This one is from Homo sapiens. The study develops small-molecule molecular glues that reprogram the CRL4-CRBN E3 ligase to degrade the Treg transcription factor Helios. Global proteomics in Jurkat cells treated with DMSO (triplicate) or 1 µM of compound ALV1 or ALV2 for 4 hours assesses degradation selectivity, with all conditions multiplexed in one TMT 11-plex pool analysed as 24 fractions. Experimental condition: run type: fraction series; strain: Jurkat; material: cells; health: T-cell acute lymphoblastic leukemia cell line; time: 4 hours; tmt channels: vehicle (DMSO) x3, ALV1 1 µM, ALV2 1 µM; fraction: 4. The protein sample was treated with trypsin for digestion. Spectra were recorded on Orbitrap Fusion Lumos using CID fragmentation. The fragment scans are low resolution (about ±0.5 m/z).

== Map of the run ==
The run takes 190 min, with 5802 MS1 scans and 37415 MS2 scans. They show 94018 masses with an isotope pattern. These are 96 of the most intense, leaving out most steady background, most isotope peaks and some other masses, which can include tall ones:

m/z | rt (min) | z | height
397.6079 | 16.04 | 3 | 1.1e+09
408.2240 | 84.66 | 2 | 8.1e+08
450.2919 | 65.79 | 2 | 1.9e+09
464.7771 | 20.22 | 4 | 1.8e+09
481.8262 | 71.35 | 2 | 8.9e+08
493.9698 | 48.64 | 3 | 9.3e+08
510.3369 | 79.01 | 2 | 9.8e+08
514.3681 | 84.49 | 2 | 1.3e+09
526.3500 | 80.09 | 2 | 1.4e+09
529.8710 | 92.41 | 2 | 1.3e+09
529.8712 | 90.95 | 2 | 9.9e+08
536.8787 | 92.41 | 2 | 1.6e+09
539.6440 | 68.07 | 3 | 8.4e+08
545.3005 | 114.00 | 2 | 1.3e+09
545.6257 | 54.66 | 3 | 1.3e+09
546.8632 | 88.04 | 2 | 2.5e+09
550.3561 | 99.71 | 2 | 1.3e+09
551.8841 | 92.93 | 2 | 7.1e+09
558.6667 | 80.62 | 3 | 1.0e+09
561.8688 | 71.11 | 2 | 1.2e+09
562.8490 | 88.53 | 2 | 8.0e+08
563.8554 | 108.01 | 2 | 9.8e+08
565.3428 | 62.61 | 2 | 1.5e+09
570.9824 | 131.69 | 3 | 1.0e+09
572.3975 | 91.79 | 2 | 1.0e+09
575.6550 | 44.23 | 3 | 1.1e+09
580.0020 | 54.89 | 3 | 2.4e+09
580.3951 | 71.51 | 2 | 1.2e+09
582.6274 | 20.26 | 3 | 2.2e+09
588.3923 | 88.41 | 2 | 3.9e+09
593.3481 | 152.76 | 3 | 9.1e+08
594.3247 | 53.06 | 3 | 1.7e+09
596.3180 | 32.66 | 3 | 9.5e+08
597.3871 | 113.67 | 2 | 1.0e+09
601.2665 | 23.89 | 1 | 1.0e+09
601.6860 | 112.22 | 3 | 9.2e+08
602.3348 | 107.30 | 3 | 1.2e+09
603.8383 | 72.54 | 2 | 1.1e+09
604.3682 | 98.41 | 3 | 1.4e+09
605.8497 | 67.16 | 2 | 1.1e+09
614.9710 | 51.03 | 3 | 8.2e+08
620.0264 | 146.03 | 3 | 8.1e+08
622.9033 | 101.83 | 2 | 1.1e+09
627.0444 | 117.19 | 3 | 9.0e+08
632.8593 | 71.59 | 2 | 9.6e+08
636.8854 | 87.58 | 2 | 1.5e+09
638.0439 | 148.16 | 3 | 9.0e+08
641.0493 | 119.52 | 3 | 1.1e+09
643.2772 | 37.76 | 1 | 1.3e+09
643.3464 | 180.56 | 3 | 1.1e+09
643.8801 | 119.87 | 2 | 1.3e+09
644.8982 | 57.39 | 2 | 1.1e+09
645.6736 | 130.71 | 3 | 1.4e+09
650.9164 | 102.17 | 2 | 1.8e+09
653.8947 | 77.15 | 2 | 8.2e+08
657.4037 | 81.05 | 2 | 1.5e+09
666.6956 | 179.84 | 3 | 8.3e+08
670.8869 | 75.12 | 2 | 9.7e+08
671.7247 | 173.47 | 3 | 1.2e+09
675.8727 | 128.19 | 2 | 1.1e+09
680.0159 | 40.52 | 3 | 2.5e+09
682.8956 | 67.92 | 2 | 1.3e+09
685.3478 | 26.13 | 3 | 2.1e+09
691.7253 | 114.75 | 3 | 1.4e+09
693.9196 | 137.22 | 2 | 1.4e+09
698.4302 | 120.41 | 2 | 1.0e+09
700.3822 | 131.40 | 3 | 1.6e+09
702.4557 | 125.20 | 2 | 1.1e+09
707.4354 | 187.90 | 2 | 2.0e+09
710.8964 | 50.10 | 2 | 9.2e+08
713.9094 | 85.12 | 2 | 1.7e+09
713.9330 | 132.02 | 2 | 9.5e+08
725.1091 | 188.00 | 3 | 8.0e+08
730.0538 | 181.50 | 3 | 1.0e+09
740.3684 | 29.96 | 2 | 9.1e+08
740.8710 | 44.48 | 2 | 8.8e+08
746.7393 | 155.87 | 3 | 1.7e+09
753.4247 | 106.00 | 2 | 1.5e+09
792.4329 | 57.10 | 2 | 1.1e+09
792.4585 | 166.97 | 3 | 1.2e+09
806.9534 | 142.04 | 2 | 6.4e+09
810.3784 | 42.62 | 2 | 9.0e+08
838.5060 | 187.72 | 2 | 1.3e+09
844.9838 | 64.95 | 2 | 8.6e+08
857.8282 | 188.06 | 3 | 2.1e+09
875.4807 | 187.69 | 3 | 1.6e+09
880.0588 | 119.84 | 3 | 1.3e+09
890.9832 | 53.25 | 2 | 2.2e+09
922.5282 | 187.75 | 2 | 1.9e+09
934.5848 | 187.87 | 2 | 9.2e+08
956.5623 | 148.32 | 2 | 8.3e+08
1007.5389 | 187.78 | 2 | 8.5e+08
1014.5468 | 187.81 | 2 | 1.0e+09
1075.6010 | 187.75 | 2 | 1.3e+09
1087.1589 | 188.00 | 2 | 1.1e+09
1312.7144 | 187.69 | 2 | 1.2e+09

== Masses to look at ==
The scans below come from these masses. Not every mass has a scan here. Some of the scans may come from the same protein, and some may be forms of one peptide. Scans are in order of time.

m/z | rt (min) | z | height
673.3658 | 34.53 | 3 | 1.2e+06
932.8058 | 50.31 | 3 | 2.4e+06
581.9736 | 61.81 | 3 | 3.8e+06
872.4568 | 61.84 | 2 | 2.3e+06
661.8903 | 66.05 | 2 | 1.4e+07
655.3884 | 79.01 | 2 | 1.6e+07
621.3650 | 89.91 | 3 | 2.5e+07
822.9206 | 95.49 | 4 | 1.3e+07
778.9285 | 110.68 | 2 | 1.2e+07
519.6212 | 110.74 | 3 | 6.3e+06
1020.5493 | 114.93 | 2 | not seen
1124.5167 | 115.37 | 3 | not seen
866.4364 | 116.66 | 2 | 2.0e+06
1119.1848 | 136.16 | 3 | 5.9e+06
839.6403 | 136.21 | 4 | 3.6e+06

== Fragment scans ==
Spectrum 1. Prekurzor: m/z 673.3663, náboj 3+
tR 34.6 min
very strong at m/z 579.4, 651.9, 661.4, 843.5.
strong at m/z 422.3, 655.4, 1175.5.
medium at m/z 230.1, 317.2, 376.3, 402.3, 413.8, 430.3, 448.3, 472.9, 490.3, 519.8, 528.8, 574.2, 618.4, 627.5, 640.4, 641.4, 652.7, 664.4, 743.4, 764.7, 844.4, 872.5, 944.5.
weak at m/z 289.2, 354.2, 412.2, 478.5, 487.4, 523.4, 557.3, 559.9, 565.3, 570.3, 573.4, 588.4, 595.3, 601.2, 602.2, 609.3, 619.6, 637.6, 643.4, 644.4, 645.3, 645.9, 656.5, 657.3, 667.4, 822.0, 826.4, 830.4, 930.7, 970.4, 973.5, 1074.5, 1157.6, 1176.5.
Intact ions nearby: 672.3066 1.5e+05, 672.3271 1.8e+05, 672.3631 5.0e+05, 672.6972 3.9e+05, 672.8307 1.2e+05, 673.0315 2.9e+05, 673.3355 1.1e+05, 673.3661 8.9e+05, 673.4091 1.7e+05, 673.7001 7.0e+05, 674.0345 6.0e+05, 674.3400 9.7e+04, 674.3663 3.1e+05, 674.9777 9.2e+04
First choice: [+229.1629]-DEVAVETTTPQQNK[+229.1629]
Probability: 0.99
Protein: Isoform 2 of CBP80/20-dependent translation initiation factor (CTIF, O43310-2) (or a close relative)
Peak labels: b9-H2O++ (579.4); y5 (843.5); y5++ (422.3); b9 (1175.5); b8-H2O++ (528.8); y6++ (472.9); a1 (317.2); y5 isotope (844.4); y1 (376.3); y2 (490.3); y6 (944.5); y3 (618.4); b5 (743.4); b6 (872.5); b7++ (487.4); b9-H2O (1157.6); b9 isotope (1176.5); b9++ (588.4); b13++ (822.0); b8 (1074.5); y7++ (523.4); y5-NH3 (826.4); b3 (573.4); b7 (973.5)

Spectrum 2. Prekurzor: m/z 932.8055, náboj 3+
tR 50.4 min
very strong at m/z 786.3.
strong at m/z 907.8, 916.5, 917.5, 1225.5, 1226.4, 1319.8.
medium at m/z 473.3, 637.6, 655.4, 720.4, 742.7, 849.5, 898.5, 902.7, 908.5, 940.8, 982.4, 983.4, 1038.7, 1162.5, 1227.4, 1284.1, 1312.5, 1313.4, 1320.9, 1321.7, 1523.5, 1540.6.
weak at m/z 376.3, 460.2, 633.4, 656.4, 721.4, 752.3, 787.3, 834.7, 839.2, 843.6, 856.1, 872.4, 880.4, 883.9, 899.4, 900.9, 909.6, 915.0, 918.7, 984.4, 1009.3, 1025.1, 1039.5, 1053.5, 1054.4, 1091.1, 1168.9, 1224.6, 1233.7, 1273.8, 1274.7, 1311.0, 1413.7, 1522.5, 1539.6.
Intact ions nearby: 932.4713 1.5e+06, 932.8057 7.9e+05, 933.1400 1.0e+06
First choice: [+229.1629]-TEC[+57.0215]C[+57.0215]SDAGDSPLK[+229.1629]PVSC[+57.0215]PK[+229.1629] isolated at M+1
Probability: 0.99
Protein: Coiled-coil domain-containing protein 138 (CCDC138, Q96M89)
Peak labels: y10++ (786.3); b9 (1225.5); y6 (916.5); b9 isotope (1226.4); y6 isotope (917.5); y13++ (907.8); b6 (982.4); y9++ (742.7); b13++ (940.8); b6 isotope (983.4); y4 (720.4); y2 (473.3); b15++ (1038.7); b10 (1312.5); b10 isotope (1313.4); b12 isotope (1523.5); b12 (1522.5); b7 (1053.5); y3 (633.4); y4 isotope (721.4); b2 (460.2); y1 (376.3); y11++ (843.6); y7 (1273.8)

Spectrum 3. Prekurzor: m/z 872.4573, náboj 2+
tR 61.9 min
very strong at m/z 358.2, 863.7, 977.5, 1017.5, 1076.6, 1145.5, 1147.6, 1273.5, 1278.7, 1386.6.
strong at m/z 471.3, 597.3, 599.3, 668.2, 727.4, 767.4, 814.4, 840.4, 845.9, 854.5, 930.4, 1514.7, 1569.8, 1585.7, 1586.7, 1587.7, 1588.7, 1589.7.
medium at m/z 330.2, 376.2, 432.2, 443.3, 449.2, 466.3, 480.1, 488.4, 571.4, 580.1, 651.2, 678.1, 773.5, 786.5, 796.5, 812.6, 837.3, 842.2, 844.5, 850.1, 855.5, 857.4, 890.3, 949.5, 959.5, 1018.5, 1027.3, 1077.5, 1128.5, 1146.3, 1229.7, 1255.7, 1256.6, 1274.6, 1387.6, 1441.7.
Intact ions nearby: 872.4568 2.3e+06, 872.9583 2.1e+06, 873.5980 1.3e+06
First choice: [+229.1629]-QLQQSYVAMYQR
Probability: 0.99
Protein: Leucine zipper putative tumor suppressor 1 (LZTS1, Q9Y250)
Peak labels: y11 (1386.6); prec-H2O++ (863.7); y10 (1273.5); b7 (1076.6); b8 (1147.6); y9 (1145.5); b1 (358.2); y8 (1017.5); b6 (977.5); b9 (1278.7); y5 (668.2); b3 (599.3); b5 (814.4); y6 (767.4); b2 (471.3); b4 (727.4); y7 (930.4); b11 (1569.8); y4 (597.3); b6-H2O (959.5); b10 (1441.7); y10-NH3 (1256.6); a1 (330.2); y3 (466.3); a2 (443.3); y9 isotope (1146.3); y3-NH3 (449.2); a5 (786.5); y11 isotope (1387.6); y10 isotope (1274.6); y9-NH3 (1128.5); b5-H2O (796.5); b7 isotope (1077.5); a6 (949.5); y5-NH3 (651.2); a3 (571.4); y10-H2O (1255.7); y8 isotope (1018.5); y4-NH3 (580.1)

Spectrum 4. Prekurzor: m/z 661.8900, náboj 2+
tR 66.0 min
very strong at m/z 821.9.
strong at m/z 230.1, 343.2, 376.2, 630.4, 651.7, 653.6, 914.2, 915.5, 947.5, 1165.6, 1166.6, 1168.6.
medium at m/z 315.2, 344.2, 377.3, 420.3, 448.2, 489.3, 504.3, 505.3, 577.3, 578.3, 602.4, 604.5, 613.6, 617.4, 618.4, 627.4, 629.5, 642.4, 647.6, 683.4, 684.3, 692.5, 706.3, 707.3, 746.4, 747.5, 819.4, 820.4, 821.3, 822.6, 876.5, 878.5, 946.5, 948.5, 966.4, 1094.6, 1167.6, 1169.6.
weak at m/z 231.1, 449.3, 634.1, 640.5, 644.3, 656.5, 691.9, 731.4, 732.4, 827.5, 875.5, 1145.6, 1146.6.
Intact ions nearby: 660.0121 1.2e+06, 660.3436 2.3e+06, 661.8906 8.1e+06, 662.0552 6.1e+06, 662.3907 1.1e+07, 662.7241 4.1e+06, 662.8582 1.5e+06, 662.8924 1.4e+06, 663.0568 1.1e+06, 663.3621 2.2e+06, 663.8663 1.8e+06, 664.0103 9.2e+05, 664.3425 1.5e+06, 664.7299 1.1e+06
First choice: [+229.1629]-FAEELQK[+229.1629]
Probability: 0.99
Protein: Coiled-coil domain-containing protein 138 (CCDC138, Q96M89) (or a close relative)
Peak labels: b6 (947.5); y1 (376.2); b3 (577.3); b6 isotope (948.5); y3 (617.4); y4 (746.4); b4 (706.3); y2 (504.3); a2 (420.3); b5 (819.4); b2 (448.2); y6 (946.5); y5 (875.5)

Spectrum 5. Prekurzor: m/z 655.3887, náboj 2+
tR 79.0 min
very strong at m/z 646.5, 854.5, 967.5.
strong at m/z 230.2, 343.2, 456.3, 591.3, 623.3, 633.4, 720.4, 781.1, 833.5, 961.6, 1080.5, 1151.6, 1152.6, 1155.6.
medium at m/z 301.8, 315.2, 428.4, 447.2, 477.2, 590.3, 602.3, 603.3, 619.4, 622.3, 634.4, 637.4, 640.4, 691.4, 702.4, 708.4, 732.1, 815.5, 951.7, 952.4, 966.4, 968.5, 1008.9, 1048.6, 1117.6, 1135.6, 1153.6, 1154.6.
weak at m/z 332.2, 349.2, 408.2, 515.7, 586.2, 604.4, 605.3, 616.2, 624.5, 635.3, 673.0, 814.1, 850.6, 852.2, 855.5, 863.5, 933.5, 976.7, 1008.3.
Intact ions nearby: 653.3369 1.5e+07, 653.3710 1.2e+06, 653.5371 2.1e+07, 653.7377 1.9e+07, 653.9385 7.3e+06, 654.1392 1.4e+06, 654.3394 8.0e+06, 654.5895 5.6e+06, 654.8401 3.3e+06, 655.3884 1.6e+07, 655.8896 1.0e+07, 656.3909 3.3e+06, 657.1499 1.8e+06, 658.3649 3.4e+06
First choice: [+229.1629]-LIYTLQSSR
Probability: 0.99
Protein: Protocadherin Fat 1 (FAT1, Q14517)
Peak labels: y8 (967.5); y7 (854.5); prec-H2O++ (646.5); b1 (343.2); y4-H2O++ (230.2); b2 (456.3); b6 (961.6); b5 (833.5); b4 (720.4); a3 (591.3); b3 (619.4); a1 (315.2); y6 (691.4); b7 (1048.6); b3-NH3 (602.3); b8-H2O (1117.6); b5-H2O (815.5); b8 (1135.6); b4-H2O (702.4); a2 (428.4); y5 (590.3); y4 (477.2); y8 isotope (968.5); y3-NH3 (332.2); y3 (349.2); y7 isotope (855.5)

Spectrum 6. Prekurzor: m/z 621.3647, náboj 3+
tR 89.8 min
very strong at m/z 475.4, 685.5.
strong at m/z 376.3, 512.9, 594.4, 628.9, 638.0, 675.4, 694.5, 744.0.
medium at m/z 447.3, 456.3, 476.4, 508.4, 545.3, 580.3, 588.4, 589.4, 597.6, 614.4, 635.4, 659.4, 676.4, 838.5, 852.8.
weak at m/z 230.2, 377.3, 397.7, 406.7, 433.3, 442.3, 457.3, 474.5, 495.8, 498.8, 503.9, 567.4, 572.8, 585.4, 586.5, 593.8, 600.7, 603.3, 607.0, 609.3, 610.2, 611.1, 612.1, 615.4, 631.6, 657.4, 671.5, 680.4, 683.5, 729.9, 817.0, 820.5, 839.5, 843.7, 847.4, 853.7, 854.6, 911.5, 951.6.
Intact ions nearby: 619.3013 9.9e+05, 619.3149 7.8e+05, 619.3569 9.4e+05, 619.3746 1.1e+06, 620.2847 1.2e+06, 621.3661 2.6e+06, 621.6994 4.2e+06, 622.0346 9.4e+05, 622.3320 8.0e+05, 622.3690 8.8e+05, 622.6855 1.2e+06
First choice: [+229.1629]-AEHSGTVLYSLVK[+229.1629]
Probability: 0.99
Protein: Protocadherin Fat 1 (FAT1, Q14517)
Peak labels: b11-H2O++ (685.5); y2 (475.4); b9++ (594.4); b12++ (744.0); b8++ (512.9); y1 (376.3); b11++ (694.5); b10-H2O++ (628.9); y4 (675.4); b10++ (638.0); b7++ (456.3); y5 (838.5); y3 (588.4); b7-H2O++ (447.3); y3 isotope (589.4); y4 isotope (676.4); y6 (951.6); b6++ (406.7); y5 isotope (839.5); y1 isotope (377.3); b7 (911.5)

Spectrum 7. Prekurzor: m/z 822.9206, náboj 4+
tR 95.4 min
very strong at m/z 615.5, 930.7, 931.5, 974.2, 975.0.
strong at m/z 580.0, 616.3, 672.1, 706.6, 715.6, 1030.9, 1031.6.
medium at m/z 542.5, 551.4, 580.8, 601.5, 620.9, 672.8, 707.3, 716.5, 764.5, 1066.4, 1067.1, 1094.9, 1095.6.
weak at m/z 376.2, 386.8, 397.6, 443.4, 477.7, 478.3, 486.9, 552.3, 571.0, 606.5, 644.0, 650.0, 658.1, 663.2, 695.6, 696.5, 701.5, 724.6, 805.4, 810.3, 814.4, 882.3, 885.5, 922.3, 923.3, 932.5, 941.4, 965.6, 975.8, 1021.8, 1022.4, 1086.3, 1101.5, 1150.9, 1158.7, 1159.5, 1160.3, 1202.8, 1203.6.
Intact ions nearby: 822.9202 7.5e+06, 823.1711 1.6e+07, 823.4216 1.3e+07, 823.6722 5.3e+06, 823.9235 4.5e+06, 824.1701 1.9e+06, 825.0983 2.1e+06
First choice: [+229.1629]-GHSTC[+57.0215]LSEGALSPDGTVLATASHDGYVK[+229.1629]
Probability: 0.90
Protein: Enhancer of mRNA-decapping protein 4 (EDC4, Q6P2E9)
Peak labels: y16++ (930.7); b10++ (615.5); y17++ (974.2); b12++ (715.6); b11++ (672.1); b9++ (580.0); y18++ (1030.9); b12-H2O++ (706.6); y20++ (1094.9); b8++ (551.4); y19++ (1066.4); b6 (885.5); y22++ (1202.8); y1 (376.2); y5 (810.3); b9 (1158.7); b8 (1101.5)

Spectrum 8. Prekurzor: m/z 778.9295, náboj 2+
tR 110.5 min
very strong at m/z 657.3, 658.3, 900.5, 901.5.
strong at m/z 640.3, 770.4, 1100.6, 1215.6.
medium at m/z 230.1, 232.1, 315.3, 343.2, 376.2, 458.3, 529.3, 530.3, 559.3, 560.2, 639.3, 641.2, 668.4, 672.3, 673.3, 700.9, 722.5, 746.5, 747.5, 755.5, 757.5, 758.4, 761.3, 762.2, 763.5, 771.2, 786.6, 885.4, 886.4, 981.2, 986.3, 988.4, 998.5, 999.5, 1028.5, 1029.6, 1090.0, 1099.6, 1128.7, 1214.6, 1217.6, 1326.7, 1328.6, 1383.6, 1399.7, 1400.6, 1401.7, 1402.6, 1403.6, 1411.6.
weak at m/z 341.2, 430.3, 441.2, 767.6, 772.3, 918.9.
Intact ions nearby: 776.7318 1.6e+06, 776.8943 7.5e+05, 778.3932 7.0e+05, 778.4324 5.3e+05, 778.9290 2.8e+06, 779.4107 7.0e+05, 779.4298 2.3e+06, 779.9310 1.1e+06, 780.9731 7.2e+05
First choice: [+229.1629]-LSELLDQAPEGR
Probability: 0.99
Protein: Mucosa-associated lymphoid tissue lymphoma translocation protein 1 (MALT1, Q9UDY8)
Peak labels: y6 (657.3); b6 (900.5); y6-NH3 (640.3); b4 (672.3); b3 (559.3); y6-NH3 isotope (641.2); b1 (343.2); y6-H2O (639.3); y4 (458.3); y11 (1214.6); b8 (1099.6); b4 isotope (673.3); a5 (757.5); y9 (998.5); a1 (315.3); y5 (529.3); b7 (1028.5); y8 (885.4); y2 (232.1); y4-NH3 (441.2); b2 (430.3)

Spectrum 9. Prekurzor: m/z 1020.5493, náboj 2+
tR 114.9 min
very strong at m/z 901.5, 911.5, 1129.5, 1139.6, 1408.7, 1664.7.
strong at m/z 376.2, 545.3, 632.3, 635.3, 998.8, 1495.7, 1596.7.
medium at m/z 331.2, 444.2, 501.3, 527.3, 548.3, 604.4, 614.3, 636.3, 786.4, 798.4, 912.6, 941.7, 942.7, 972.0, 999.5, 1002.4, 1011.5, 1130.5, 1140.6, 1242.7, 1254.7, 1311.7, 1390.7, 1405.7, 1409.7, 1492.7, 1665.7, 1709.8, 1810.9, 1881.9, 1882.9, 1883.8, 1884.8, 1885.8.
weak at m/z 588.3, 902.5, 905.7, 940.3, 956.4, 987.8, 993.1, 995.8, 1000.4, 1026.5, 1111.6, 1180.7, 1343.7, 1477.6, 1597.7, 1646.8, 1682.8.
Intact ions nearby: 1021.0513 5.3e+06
First choice: [+229.1629]-TLTSPGDLDIYSGDK[+229.1629]
Probability: 0.99
Protein: Coiled-coil domain-containing protein 138 (CCDC138, Q96M89)
Peak labels: y11 (1408.7); b7 (901.5); y8 (1139.6); b9 (1129.5); y6 (911.5); b14 (1664.7); b4 (632.3); y12 (1495.7); y13 (1596.7); y1 (376.2); b3 (545.3); y4 (635.3); y5 (798.4); b10 (1242.7); b2 (444.2); y14 (1709.8); prec-H2O++ (1011.5); b4-H2O (614.3); b11 (1405.7); y10 (1311.7); a4 (604.4); b1 (331.2); b14 isotope (1665.7); y11 isotope (1409.7); y9 (1254.7); b9 isotope (1130.5); y3 (548.3); b6 (786.4); y6 isotope (912.6); y4 isotope (636.3); y11-H2O (1390.7); b12 (1492.7); b3-H2O (527.3); y8 isotope (1140.6); y7 (1026.5); b7 isotope (902.5); y13 isotope (1597.7); b9-H2O (1111.6); y12-H2O (1477.6); b14-H2O (1646.8)

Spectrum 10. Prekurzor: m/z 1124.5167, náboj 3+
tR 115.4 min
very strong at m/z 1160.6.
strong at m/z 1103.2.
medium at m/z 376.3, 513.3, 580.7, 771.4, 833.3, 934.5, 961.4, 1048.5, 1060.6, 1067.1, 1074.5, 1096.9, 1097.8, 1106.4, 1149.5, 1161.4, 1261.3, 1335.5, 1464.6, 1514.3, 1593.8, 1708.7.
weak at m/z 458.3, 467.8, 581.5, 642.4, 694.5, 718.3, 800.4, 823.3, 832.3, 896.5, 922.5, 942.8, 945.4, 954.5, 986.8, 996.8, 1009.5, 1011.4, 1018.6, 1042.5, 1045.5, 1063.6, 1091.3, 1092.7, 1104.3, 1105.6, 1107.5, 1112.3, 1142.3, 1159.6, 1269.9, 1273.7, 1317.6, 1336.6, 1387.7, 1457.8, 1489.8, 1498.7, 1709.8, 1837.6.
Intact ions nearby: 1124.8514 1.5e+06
First choice: [+229.1629]-DLPYDQSTWEEDEM[+15.9949]NIPEYEEHK[+229.1629]
Probability: 0.99
Protein: Chromodomain-helicase-DNA-binding protein 3 (CHD3, Q12873)
Peak labels: y7 (1160.6); y15-H2O++ (1103.2); b16++ (1106.4); b5 (833.3); b9 (1335.5); y7 isotope (1161.4); b10 (1464.6); b8 (1149.5); y7++ (580.7); b6 (961.4); b11 (1593.8); y18-H2O++ or y18-NH3++ (1261.3); y22++ (1514.3); b7 (1048.5); b12 (1708.7); y2 (513.3); y5 (934.5); y4 (771.4); y1 (376.3); b22++ (1498.7); b9-H2O (1317.6); b2 (458.3); y21++ (1457.8); b13 (1837.6); y8 (1273.7); y9 (1387.7); b4 (718.3); y11++ (832.3); b12 isotope (1709.8); y15++ (1112.3); y3 (642.4); y6 (1063.6); y13++ (954.5); y6-H2O (1045.5); b9 isotope (1336.6); y13-H2O++ (945.4); y5++ (467.8); y11-H2O++ (823.3)

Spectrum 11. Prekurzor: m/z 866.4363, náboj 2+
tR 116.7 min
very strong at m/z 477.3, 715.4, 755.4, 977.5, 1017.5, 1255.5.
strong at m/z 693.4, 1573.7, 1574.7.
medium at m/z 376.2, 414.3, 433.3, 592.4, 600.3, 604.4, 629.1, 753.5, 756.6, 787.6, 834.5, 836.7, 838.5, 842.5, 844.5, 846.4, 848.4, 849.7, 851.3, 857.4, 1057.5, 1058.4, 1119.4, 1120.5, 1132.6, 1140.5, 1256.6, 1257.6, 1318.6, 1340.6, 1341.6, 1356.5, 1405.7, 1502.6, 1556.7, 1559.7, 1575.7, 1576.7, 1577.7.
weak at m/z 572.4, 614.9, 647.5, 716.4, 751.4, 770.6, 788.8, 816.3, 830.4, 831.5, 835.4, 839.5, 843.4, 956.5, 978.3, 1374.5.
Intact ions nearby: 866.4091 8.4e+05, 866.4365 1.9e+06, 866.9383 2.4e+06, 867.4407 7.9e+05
First choice: [+229.1629]-PSWDFDYDTK[+229.1629]
Probability: 0.99
Protein: Protocadherin Fat 1 (FAT1, Q14517)
Peak labels: b8 (1255.5); y2 (477.3); b4 (715.4); b6 (977.5); y6 (1017.5); y4 (755.4); prec-H2O++ (857.4); b8 isotope (1256.6); y7 (1132.6); b5-H2O (844.5); y1 (376.2); y8 (1318.6); b2 (414.3); y3 (592.4); b7 (1140.5); y9 (1405.7); b9 (1356.5); b3 (600.3); b6 isotope (978.3); a3 (572.4); b4 isotope (716.4)

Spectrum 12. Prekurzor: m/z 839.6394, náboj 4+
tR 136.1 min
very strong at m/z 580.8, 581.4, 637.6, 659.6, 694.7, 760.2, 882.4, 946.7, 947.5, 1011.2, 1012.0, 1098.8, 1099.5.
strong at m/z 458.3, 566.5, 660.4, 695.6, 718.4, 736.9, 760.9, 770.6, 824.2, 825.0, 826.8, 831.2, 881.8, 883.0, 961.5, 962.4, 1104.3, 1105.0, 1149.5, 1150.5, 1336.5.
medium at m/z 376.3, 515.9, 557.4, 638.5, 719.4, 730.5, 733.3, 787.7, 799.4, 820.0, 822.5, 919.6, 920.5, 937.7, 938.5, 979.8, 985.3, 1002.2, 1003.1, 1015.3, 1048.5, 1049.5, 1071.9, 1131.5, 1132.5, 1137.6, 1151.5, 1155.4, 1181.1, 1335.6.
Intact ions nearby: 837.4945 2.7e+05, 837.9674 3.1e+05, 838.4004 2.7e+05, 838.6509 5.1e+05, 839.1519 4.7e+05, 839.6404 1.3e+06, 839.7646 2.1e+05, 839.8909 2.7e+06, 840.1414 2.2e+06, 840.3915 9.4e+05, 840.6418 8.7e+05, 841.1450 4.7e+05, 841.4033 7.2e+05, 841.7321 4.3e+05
Compared with scan 10, this peptide measures about 16.00 Da lighter. The peaks in common include scan 10's b2, b4, b6, b7, b8, b9, y1 and y7++. Shifted by that mass, divided by the ion's charge: that scan's b16++ to 1098.8, y13++ to 946.7, y15++ to 1104.3.
First choice: [+229.1629]-DLPYDQSTWEEDEMNIPEYEEHK[+229.1629]
Probability: 0.99
Protein: Chromodomain-helicase-DNA-binding protein 3 (CHD3, Q12873)
Peak labels: y7++ (580.8); y13++ (946.7); b16++ (1098.8); y14++ (1011.2); y10++ (760.2); y12++ (882.4); y8++ (637.6); y15++ (1104.3); b8 (1149.5); b8 isotope (1150.5); b6 (961.5); b2 (458.3); b6 isotope (962.4); b4 (718.4); b13++ (919.6); y1 (376.3); b8-NH3 (1132.5); b7 (1048.5); b9 (1335.6); b8-H2O (1131.5); b4 isotope (719.4); b14++ (985.3)

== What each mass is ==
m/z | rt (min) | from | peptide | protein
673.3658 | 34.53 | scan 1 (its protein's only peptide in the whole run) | [+229.1629]-DEVAVETTTPQQNK[+229.1629] | CTIF (or a close relative) (rests on one peptide)
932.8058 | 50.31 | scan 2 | [+229.1629]-TEC[+57.0215]C[+57.0215]SDAGDSPLK[+229.1629]PVSC[+57.0215]PK[+229.1629] isolated at M+1 | CCDC138
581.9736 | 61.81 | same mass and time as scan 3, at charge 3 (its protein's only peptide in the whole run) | [+229.1629]-QLQQSYVAMYQR | LZTS1 (rests on one peptide)
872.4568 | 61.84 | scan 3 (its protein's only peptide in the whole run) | [+229.1629]-QLQQSYVAMYQR | LZTS1 (rests on one peptide)
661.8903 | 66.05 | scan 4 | [+229.1629]-FAEELQK[+229.1629] | CCDC138 (or a close relative)
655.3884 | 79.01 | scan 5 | [+229.1629]-LIYTLQSSR | FAT1
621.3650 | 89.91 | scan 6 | [+229.1629]-AEHSGTVLYSLVK[+229.1629] | FAT1
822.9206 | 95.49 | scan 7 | [+229.1629]-GHSTC[+57.0215]LSEGALSPDGTVLATASHDGYVK[+229.1629] | EDC4
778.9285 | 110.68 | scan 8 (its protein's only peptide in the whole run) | [+229.1629]-LSELLDQAPEGR | MALT1 (rests on one peptide)
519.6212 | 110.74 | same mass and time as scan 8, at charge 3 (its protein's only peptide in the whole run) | [+229.1629]-LSELLDQAPEGR | MALT1 (rests on one peptide)
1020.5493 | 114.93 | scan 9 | [+229.1629]-TLTSPGDLDIYSGDK[+229.1629] | CCDC138
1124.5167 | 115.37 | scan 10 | [+229.1629]-DLPYDQSTWEEDEM[+15.9949]NIPEYEEHK[+229.1629] | CHD3
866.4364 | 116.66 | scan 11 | [+229.1629]-PSWDFDYDTK[+229.1629] | FAT1
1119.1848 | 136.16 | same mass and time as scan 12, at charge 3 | [+229.1629]-DLPYDQSTWEEDEMNIPEYEEHK[+229.1629] | CHD3
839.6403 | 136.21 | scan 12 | [+229.1629]-DLPYDQSTWEEDEMNIPEYEEHK[+229.1629] | CHD3

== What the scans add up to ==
- Scans 2, 4 and 9: 3 peptides of Coiled-coil domain-containing protein 138 (CCDC138, Q96M89). These scans cover residues 46-60, 145-163 and 201-207 of its 665 residues. 1 of the peptides could also come from a close relative.
- Scans 5, 6 and 11: 3 peptides of Protocadherin Fat 1 (FAT1, Q14517). These scans cover residues 1489-1497, 2727-2739 and 4326-4335 of its 4588 residues.